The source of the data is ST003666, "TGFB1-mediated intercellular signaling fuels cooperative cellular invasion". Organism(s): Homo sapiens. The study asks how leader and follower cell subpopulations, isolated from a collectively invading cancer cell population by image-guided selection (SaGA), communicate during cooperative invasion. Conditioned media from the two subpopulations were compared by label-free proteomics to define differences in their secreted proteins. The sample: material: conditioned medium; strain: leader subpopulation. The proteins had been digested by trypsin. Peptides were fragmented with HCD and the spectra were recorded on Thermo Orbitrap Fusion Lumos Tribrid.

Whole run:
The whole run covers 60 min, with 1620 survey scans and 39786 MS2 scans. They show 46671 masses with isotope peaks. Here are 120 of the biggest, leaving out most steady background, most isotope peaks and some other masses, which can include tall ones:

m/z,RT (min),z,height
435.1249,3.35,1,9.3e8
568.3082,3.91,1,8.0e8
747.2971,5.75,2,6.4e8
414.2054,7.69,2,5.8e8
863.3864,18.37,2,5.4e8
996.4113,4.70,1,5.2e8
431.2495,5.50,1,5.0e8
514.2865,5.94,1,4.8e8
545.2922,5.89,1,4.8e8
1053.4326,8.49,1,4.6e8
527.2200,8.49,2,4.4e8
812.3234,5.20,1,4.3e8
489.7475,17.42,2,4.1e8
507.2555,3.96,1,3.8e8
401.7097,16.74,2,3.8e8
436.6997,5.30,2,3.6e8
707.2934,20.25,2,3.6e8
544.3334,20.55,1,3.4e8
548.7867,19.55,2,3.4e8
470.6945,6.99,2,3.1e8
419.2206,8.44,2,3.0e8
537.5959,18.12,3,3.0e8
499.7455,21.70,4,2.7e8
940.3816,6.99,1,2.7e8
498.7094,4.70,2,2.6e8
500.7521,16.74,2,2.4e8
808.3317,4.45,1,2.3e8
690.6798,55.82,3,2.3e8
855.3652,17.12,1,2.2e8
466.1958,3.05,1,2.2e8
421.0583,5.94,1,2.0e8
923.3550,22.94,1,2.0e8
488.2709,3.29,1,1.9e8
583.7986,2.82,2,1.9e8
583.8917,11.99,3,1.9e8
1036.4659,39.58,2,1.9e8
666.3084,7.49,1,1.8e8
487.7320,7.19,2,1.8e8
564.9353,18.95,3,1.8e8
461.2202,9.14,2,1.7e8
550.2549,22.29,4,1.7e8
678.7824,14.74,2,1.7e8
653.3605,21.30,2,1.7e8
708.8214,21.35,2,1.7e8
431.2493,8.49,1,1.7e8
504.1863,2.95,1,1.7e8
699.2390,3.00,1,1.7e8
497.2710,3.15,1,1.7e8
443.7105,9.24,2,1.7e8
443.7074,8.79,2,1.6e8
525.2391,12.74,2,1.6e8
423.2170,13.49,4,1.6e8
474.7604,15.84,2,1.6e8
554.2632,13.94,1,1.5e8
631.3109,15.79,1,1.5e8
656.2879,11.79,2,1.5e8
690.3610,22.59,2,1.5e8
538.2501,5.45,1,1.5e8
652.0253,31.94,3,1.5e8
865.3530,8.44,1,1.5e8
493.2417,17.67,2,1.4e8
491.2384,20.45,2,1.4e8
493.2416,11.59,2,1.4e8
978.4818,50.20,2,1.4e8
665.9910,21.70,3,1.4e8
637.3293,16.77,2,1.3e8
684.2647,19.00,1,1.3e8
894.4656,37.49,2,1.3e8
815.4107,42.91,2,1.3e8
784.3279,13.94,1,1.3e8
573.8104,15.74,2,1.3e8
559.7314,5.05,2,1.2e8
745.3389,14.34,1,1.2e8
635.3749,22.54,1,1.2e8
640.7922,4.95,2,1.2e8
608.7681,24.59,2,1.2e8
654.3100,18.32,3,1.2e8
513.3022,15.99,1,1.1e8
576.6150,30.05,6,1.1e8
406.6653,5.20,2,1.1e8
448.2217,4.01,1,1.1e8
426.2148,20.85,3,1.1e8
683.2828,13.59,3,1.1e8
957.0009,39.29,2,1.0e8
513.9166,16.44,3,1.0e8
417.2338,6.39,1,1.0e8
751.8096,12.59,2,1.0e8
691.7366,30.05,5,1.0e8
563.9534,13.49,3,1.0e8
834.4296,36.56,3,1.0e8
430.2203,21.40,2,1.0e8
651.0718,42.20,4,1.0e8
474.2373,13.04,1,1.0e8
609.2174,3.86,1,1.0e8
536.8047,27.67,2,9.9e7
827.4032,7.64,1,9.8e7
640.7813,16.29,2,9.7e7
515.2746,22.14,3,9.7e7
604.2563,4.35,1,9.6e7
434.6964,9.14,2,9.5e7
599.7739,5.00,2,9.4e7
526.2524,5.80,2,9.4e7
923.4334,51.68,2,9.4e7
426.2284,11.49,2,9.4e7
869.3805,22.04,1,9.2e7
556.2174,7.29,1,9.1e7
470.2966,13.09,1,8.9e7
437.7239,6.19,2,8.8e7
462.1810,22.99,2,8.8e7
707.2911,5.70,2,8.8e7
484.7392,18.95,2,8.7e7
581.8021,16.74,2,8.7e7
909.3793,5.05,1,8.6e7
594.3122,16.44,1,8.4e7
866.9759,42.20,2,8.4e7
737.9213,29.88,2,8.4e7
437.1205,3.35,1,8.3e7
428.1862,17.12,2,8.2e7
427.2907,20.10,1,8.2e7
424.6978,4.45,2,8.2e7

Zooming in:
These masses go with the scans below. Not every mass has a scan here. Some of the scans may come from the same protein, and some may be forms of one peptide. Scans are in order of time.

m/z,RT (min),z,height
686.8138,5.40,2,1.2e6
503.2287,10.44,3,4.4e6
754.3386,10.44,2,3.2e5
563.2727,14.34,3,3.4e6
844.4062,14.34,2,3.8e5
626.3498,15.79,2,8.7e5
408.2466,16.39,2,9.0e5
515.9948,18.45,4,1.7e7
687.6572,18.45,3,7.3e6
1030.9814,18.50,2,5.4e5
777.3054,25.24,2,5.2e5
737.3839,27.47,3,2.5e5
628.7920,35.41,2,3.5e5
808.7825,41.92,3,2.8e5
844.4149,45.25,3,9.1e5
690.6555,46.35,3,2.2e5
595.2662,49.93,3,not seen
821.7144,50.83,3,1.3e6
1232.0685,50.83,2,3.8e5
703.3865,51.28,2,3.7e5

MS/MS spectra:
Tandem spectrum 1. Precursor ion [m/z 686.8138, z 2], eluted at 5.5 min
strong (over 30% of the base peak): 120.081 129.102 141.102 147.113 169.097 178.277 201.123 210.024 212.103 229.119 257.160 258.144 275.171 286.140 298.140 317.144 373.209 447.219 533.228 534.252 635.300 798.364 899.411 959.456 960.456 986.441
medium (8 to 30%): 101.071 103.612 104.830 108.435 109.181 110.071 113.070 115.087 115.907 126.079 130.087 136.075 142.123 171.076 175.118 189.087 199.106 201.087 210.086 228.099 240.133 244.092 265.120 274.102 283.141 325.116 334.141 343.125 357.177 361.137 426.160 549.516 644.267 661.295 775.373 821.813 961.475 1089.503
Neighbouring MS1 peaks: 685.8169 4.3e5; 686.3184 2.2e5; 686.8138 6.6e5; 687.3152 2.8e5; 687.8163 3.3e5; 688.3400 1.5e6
Proposed peptides:
- IDGTSTYTSGDQK - 0.99
Source protein: Transforming growth factor beta-2 proprotein (TGFB2, P61812)
Peak identities:
mz,ion
147.113,y1 +K
275.171,y2 +Q
447.219,y4 +GD
534.252,y5 +S
635.300,y6 +T
798.364,y7 +Y
899.411,y8 +T
986.441,y9 +S
229.119,b2 +ID
286.140,b3 +G
129.102,y1-18
130.087,y1-17
257.160,y2-18
201.123,a2
258.144,a3
274.102,DGT internal
361.137,DGTS internal
101.071,imm. Q
136.075,imm. Y

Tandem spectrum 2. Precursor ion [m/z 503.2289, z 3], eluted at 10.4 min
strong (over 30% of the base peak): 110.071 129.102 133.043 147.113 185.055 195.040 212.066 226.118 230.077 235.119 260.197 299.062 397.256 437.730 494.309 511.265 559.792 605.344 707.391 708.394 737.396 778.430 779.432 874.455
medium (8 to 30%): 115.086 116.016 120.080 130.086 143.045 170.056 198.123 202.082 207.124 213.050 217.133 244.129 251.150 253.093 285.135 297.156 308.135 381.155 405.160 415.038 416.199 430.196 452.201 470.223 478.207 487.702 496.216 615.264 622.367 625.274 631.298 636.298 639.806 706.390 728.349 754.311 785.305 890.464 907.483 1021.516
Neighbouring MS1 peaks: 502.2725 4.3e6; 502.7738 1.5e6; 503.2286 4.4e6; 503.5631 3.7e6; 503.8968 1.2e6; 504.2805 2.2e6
Proposed peptides:
- DNC[+57.0215]PFHDQPHLK - 0.99
Source protein: Cystatin-C (CST3, P01034)
Peak identities:
mz,ion
147.113,y1 +K
260.197,y2 +L
397.256,y3 +H
494.309,y4 +P
622.367,y5 +Q
737.396,y6 +D
874.455,y7 +H
437.730,y7^2+
1021.516,y8 +F
511.265,y8^2+
559.792,y9^2+ +P
639.806,y10^2+ +C[+57.0215]
230.077,b2 +DN
129.102,y1-18
130.086,y1-17
605.344,y5-17
631.298,y10-17^2+
212.066,b2-18
213.050,b2-17
202.082,a2
198.123,QP-28 internal
207.124,PH-28 internal
226.118,QP internal
235.119,PH internal
251.150,HL internal
253.093,HD internal
285.135,FH internal
381.155,HDQ internal
405.160,C[+57.0215]PF internal
478.207,HDQP internal
625.274,PFHDQ internal
110.071,imm. H
120.080,imm. F
133.043,imm. C(cam)

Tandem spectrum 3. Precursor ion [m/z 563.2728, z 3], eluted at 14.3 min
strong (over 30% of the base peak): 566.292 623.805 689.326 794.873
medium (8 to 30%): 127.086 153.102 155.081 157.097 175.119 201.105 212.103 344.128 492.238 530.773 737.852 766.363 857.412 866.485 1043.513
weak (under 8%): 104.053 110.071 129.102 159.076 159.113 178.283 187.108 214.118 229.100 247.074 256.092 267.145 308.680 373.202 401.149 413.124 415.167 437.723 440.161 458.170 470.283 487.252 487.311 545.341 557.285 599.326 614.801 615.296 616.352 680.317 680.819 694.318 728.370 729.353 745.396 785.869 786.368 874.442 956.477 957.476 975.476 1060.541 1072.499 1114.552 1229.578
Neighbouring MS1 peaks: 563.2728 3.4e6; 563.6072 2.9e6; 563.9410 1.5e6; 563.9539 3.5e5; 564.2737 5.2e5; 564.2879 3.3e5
Proposed peptides:
- VGGPMDASVEEEGVRR - 0.99
Source protein: Cystatin-C (CST3, P01034)
Peak identities:
mz,ion
175.119,y1 +R
487.311,y4 +GVR
616.352,y5 +E
308.680,y5^2+
745.396,y6 +E
373.202,y6^2+
874.442,y7 +E
437.723,y7^2+
487.252,y8^2+ +V
1060.541,y9 +S
530.773,y9^2+
566.292,y10^2+ +A
623.805,y11^2+ +D
689.326,y12^2+ +M
737.852,y13^2+ +P
492.238,y13^3+
766.363,y14^2+ +G
794.873,y15^2+ +G
157.097,b2 +VG
214.118,b3 +G
470.283,y4-17
599.326,y5-17
728.370,y6-17
857.412,y7-17
956.477,y8-17
1043.513,y9-17
1114.552,y10-17
557.285,y10-18^2+
1229.578,y11-17
614.801,y11-18^2+
615.296,y11-17^2+
680.317,y12-18^2+
680.819,y12-17^2+
785.869,y15-18^2+
786.368,y15-17^2+
129.102,a2
127.086,GP-28 internal
155.081,GP internal
159.076,AS internal
159.113,SV-28 internal
187.108,SV internal
201.105,PM-28 internal
212.103,GGP internal
229.100,PM internal
247.074,MD internal
344.128,PMD internal
401.149,GPMD internal
415.167,PMDA internal
104.053,imm. M
957.476,y8-17 isotope

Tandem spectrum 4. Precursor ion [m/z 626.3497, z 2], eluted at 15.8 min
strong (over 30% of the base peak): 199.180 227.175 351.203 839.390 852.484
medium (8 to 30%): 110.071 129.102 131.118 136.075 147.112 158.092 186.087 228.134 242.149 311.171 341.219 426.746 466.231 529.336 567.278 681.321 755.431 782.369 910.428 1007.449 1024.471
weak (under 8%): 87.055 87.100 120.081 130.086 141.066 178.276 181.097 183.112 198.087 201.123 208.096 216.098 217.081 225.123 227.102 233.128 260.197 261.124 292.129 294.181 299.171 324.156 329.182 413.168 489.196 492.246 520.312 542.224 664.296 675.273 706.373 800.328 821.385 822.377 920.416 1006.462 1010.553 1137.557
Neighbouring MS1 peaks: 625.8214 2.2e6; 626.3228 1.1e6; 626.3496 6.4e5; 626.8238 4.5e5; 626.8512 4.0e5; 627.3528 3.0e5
Proposed peptides:
- IQSAPPEPATLK - 0.99
Source protein: Calpastatin (CAST, P20810)
Peak identities:
mz,ion
147.112,y1 +K
260.197,y2 +L
529.336,y5 +PAT
755.431,y7 +PE
852.484,y8 +P
426.746,y8^2+
1010.553,y10 +SA
242.149,b2 +IQ
329.182,b3 +S
129.102,y1-18
130.086,y1-17
225.123,b2-17
311.171,b3-18

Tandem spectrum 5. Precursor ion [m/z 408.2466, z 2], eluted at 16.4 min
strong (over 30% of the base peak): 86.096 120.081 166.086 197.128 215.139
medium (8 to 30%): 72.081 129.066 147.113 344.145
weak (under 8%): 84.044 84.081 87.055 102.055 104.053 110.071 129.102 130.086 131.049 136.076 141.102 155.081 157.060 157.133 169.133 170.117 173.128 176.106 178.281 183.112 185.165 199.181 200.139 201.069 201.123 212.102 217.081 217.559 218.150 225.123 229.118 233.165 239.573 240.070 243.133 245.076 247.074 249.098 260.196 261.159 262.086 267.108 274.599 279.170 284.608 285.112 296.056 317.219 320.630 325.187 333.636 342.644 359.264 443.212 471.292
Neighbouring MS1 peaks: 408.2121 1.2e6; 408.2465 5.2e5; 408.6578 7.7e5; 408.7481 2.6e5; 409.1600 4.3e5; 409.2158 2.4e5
Proposed peptides: unknown

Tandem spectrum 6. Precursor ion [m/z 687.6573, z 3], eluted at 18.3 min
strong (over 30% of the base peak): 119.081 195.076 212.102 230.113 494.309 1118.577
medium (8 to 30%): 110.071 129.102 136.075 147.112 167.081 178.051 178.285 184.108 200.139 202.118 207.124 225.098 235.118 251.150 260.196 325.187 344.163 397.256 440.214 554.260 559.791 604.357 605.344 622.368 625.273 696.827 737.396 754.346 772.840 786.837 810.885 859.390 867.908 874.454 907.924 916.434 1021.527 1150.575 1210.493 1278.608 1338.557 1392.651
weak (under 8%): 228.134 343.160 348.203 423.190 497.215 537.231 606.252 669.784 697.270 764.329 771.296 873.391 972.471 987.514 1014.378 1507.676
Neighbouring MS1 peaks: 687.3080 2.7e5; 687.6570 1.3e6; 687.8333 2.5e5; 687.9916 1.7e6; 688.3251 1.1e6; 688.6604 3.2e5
Relative to scan 2, the neutral mass is about 553.29 Da heavier. Shared peaks include that scan's y2, y3, y4, y5, y6, y7, y8 and y9^2+. Moved by the same mass, divided by the ion's charge: that scan's y10^2+ to 916.434 (y15^2+ here).
Proposed peptides:
- TQPNLDNC[+57.0215]PFHDQPHLK - 0.99
Source protein: Cystatin-C (CST3, P01034)
Peak identities:
mz,ion
147.112,y1 +K
260.196,y2 +L
397.256,y3 +H
494.309,y4 +P
622.368,y5 +Q
737.396,y6 +D
874.454,y7 +H
1021.527,y8 +F
1118.577,y9 +P
559.791,y9^2+
1278.608,y10 +C[+57.0215]
1392.651,y11 +N
696.827,y11^2+
1507.676,y12 +D
754.346,y12^2+
810.885,y13^2+ +L
867.908,y14^2+ +N
916.434,y15^2+ +P
230.113,b2 +TQ
129.102,y1-18
605.344,y5-17
859.390,y14-17^2+
907.924,y15-17^2+
212.102,b2-18
202.118,a2
200.139,NL-28 internal
207.124,PH-28 internal
228.134,NL internal
235.118,PH internal
251.150,HL internal
325.187,PNL internal
343.160,NLD internal
348.203,PHL internal
440.214,PNLD internal
497.215,PFHD internal
554.260,PNLDN internal
625.273,PFHDQ internal
110.071,imm. H

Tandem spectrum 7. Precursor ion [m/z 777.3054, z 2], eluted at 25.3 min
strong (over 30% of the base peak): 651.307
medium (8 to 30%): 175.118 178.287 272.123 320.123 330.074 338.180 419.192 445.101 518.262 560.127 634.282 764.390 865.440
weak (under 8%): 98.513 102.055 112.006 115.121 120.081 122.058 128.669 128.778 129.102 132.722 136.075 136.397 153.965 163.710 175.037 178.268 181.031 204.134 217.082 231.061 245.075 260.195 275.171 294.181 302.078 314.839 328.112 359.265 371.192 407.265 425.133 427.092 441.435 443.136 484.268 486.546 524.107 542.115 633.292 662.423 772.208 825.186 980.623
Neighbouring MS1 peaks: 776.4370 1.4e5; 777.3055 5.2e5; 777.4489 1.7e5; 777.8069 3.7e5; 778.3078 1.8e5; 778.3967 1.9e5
Proposed peptides:
- C[+39.9949]GEDDETIPSEYR - 0.70
Source protein: Calpastatin (CAST, P20810), if the peptide is right
Peak identities:
mz,ion
175.118,y1 +R
338.180,y2 +Y
651.307,y5 +PSE
764.390,y6 +I
865.440,y7 +T
330.074,b3 +C[+39.9949]GE
445.101,b4 +D
560.127,b5 +D
633.292,y5-18
634.282,y5-17
427.092,b4-18
542.115,b5-18
772.208,b7-18
302.078,a3
217.082,SE internal
231.061,DD internal
245.075,ED internal
102.055,imm. E
136.075,imm. Y

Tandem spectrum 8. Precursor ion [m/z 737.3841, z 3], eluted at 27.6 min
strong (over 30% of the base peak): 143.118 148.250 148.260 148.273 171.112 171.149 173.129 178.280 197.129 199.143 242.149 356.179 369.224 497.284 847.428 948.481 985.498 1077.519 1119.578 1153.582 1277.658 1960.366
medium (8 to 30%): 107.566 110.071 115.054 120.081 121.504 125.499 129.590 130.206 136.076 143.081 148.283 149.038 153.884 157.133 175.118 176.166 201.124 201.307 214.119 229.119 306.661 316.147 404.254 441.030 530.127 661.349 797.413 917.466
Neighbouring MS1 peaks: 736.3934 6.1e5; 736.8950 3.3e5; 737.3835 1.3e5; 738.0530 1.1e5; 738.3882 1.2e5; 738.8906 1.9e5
Proposed peptides:
- AAAISEVVSQTPASTTQAGAPPR - 0.90
Source protein: Calpastatin (CAST, P20810)
Peak identities:
mz,ion
175.118,y1 +R
369.224,y3 +PP
497.284,y5 +GA
797.413,y8 +TQA
985.498,y10 +ST
1153.582,y12 +PA
143.081,b2 +AA
214.119,b3 +A

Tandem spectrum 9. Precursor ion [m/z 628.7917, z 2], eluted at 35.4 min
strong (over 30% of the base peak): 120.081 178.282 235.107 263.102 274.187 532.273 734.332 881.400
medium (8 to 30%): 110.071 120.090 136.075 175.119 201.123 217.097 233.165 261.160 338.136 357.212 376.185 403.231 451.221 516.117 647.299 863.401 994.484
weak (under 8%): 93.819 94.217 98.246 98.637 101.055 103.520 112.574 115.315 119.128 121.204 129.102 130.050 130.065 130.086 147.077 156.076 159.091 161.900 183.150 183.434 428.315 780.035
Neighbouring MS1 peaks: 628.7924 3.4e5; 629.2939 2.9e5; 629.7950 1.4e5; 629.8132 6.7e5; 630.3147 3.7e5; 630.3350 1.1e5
Proposed peptides:
- FDIFSDEEVR - 0.99
Source protein: Glutaredoxin-3 (GLRX3, O76003)
Peak identities:
mz,ion
175.119,y1 +R
274.187,y2 +V
403.231,y3 +E
532.273,y4 +E
647.299,y5 +D
734.332,y6 +S
881.400,y7 +F
994.484,y8 +I
263.102,b2 +FD
376.185,b3 +I
235.107,a2
233.165,IF-28 internal
261.160,IF internal
120.081,imm. F

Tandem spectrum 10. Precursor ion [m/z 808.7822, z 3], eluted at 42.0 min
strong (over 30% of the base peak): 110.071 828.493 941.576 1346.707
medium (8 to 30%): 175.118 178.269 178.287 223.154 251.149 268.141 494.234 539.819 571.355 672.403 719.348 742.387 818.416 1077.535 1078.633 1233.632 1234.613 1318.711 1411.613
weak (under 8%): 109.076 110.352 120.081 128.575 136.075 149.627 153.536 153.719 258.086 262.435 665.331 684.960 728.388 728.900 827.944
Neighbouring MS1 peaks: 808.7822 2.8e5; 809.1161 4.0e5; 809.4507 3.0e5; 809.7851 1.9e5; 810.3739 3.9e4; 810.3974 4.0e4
Proposed peptides:
- [-17.0265]-QRPEPQVTGTVGLHLGVTPSVIR - 0.99
Source protein: Tripeptidyl-peptidase 1 (TPP1, O14773)
Peak identities:
mz,ion
175.118,y1 +R
571.355,y5
672.403,y6 +T
828.493,y8 +GV
941.576,y9 +L
1078.633,y10 +H
539.819,y10^2+
268.141,b2 +[-17.0265]-QR
494.234,b4 +PE
719.348,b6 +PQ
818.416,b7 +V
1077.535,b10 +TGT
1233.632,b12 +VG
1346.707,b13 +L
742.387,b14^2+ +H
1318.711,a13
223.154,LH-28 internal
251.149,LH internal
110.071,imm. H

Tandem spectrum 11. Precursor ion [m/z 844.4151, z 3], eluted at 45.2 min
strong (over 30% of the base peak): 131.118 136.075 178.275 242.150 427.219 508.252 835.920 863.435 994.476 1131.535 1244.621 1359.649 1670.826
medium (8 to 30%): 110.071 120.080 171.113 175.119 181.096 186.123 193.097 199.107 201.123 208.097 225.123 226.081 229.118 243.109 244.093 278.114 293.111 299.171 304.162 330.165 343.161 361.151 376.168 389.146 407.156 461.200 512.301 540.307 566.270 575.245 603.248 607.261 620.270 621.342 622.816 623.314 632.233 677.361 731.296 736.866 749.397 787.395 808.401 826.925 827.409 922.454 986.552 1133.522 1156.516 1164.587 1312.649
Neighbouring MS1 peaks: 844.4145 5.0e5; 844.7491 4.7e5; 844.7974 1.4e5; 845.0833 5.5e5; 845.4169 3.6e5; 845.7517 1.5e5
Proposed peptides:
- IQGGYENVPTIDIHMNQIGFER - 0.99
Source protein: Procollagen-lysine,2-oxoglutarate 5-dioxygenase 1 (PLOD1, Q02809)
Peak identities:
mz,ion
175.119,y1 +R
304.162,y2 +E
508.252,y4 +GF
621.342,y5 +I
749.397,y6 +Q
863.435,y7 +N
994.476,y8 +M
1131.535,y9 +H
566.270,y9^2+
1244.621,y10 +I
622.816,y10^2+
1359.649,y11 +D
736.866,y12^2+ +I
787.395,y13^2+ +T
1670.826,y14 +P
835.920,y14^2+
242.150,b2 +IQ
299.171,b3 +G
827.409,y14-17^2+
225.123,b2-17
171.113,IG internal
181.096,PT-18 internal
199.107,PT internal
201.123,ID-28 internal
226.081,EN-18 internal
229.118,ID internal
243.109,NQ internal
244.093,EN internal
278.114,GGY internal
293.111,YE internal
330.165,TID internal
343.161,ENV internal
389.146,YEN-18 internal
407.156,YEN internal
427.219,PTID internal
677.361,PTIDIH internal
110.071,imm. H
120.080,imm. F
136.075,imm. Y
623.314,y10^2+ isotope

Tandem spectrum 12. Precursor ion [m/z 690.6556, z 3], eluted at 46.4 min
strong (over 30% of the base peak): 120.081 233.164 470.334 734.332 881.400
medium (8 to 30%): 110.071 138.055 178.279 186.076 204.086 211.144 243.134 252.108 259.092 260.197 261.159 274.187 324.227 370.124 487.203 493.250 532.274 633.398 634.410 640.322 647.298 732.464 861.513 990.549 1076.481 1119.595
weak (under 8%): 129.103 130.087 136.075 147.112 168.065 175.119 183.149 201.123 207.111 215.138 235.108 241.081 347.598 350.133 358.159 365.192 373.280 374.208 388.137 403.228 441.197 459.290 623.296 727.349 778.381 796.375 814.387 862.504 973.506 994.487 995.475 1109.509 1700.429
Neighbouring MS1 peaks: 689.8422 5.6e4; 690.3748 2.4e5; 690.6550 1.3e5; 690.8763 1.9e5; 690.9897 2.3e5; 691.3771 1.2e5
Compared with scan 9, this peptide measures about 813.38 Da heavier. Recurring here: that scan's y1, y2, y3, y4, y5, y6, y7 and y8. Moved by the same mass: scan 9's b2 to 1076.481 (b9 here).
Proposed peptides:
- HNIQFSSFDIFSDEEVR - 0.99
Source protein: Glutaredoxin-3 (GLRX3, O76003)
Peak identities:
mz,ion
175.119,y1 +R
274.187,y2 +V
403.228,y3 +E
532.274,y4 +E
647.298,y5 +D
734.332,y6 +S
881.400,y7 +F
441.197,y7^2+
994.487,y8 +I
1109.509,y9 +D
252.108,b2 +HN
365.192,b3 +I
493.250,b4 +Q
640.322,b5 +F
727.349,b6 +S
814.387,b7 +S
1076.481,b9 +FD
623.296,b5-17
796.375,b7-18
350.133,SFD internal
358.159,EEV internal
110.071,imm. H
120.081,imm. F

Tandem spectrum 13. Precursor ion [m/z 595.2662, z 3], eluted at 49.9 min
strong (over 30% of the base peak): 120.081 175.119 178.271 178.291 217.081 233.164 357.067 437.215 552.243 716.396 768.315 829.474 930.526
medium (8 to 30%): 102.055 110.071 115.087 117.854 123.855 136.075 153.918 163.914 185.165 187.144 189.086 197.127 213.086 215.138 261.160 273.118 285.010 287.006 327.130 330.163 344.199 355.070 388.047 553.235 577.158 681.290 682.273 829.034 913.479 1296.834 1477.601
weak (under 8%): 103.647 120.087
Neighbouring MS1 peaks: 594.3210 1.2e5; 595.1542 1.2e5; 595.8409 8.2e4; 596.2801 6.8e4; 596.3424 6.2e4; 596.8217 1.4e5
Proposed peptides:
- SESELIDELSEDFDR - 0.90
Source protein: Calpastatin (CAST, P20810)
Peak identities:
mz,ion
175.119,y1 +R
437.215,y3 +FD
552.243,y4 +D
681.290,y5 +E
768.315,y6 +S
217.081,b2 +SE
273.118,y2-17
189.086,a2
330.163,SEL internal
102.055,imm. E
120.081,imm. F

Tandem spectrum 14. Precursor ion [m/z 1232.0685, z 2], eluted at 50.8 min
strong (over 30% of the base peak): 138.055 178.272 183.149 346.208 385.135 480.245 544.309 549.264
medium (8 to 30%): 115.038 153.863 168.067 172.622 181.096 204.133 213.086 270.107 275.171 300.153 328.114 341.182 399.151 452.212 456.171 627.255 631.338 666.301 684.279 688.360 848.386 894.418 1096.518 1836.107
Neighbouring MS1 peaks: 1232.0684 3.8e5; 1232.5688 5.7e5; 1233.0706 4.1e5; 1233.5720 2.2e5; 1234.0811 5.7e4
Proposed peptides:
- PIGPDDAIDALSSDFTC[+57.0215]GSPTAAGK - 0.90
Source protein: Calpastatin (CAST, P20810)
Peak identities:
mz,ion
204.133,y2 +GK
275.171,y3 +A
346.208,y4 +A
544.309,y6 +PT
631.338,y7 +S
688.360,y8 +G
848.386,y9 +C[+57.0215]
1096.518,y11 +FT
480.245,b5
666.301,b7 +DA
894.418,b9 +ID
183.149,a2
213.086,PD internal
270.107,GPD internal
300.153,DAI internal
328.114,PDD internal
341.182,PTAA internal
385.135,GPDD internal
399.151,PDDA internal

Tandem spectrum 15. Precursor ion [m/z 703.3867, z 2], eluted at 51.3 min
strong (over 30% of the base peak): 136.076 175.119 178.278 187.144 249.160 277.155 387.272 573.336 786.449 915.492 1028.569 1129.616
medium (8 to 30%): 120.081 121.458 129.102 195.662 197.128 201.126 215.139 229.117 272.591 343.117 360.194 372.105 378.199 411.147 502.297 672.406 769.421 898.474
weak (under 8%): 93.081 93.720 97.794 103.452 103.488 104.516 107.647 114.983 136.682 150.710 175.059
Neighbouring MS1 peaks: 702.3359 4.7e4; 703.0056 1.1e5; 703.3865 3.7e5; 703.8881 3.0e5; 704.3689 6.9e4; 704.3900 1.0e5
Proposed peptides:
- YLTLENVADLVR - 0.99
Source protein: Tripeptidyl-peptidase 1 (TPP1, O14773)
Peak identities:
mz,ion
175.119,y1 +R
387.272,y3 +LV
502.297,y4 +D
573.336,y5 +A
672.406,y6 +V
786.449,y7 +N
915.492,y8 +E
1028.569,y9 +L
1129.616,y10 +T
277.155,b2 +YL
378.199,b3 +T
769.421,y7-17
898.474,y8-17
360.194,b3-18
249.160,a2
187.144,LT-28 internal
197.128,LT-18 internal
201.126,DL-28 internal
215.139,LT internal
229.117,DL internal
136.076,imm. Y

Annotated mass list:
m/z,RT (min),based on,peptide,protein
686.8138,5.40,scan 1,IDGTSTYTSGDQK,TGFB2
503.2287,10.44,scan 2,DNC[+57.0215]PFHDQPHLK,CST3
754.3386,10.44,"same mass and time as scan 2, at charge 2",DNC[+57.0215]PFHDQPHLK,CST3
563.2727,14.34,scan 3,VGGPMDASVEEEGVRR,CST3
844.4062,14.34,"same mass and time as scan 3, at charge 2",VGGPMDASVEEEGVRR,CST3
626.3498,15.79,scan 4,IQSAPPEPATLK,CAST
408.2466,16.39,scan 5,not assigned,-
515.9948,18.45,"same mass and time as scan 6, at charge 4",TQPNLDNC[+57.0215]PFHDQPHLK,CST3
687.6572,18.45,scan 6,TQPNLDNC[+57.0215]PFHDQPHLK,CST3
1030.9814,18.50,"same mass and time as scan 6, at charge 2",TQPNLDNC[+57.0215]PFHDQPHLK,CST3
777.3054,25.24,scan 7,C[+39.9949]GEDDETIPSEYR (uncertain),"CAST, if the peptide is right"
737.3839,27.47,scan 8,AAAISEVVSQTPASTTQAGAPPR,CAST
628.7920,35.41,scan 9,FDIFSDEEVR,GLRX3
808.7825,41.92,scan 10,[-17.0265]-QRPEPQVTGTVGLHLGVTPSVIR,TPP1
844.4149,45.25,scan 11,IQGGYENVPTIDIHMNQIGFER,PLOD1
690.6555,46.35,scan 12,HNIQFSSFDIFSDEEVR,GLRX3
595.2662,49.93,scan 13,SESELIDELSEDFDR,CAST
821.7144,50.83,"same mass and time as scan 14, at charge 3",PIGPDDAIDALSSDFTC[+57.0215]GSPTAAGK,CAST
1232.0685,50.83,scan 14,PIGPDDAIDALSSDFTC[+57.0215]GSPTAAGK,CAST
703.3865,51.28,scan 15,YLTLENVADLVR,TPP1

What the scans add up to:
- Scans 2, 3 and 6: 3 peptides of Cystatin-C (CST3, P01034). These scans cover residues 36-51 and 102-118 of its 146 residues.
- Scans 4, 8, 13 and 14: 4 peptides of Calpastatin (CAST, P20810). These scans cover residues 225-249, 364-378, 415-426 and 536-558 of its 708 residues. Scan 7 may belong here too.
- Scans 9 and 12: 2 peptides of Glutaredoxin-3 (GLRX3, O76003). These scans cover residues 172-188 of its 335 residues.
- Scans 10 and 15: 2 peptides of Tripeptidyl-peptidase 1 (TPP1, O14773). These scans cover residues 79-90 and 184-206 of its 563 residues.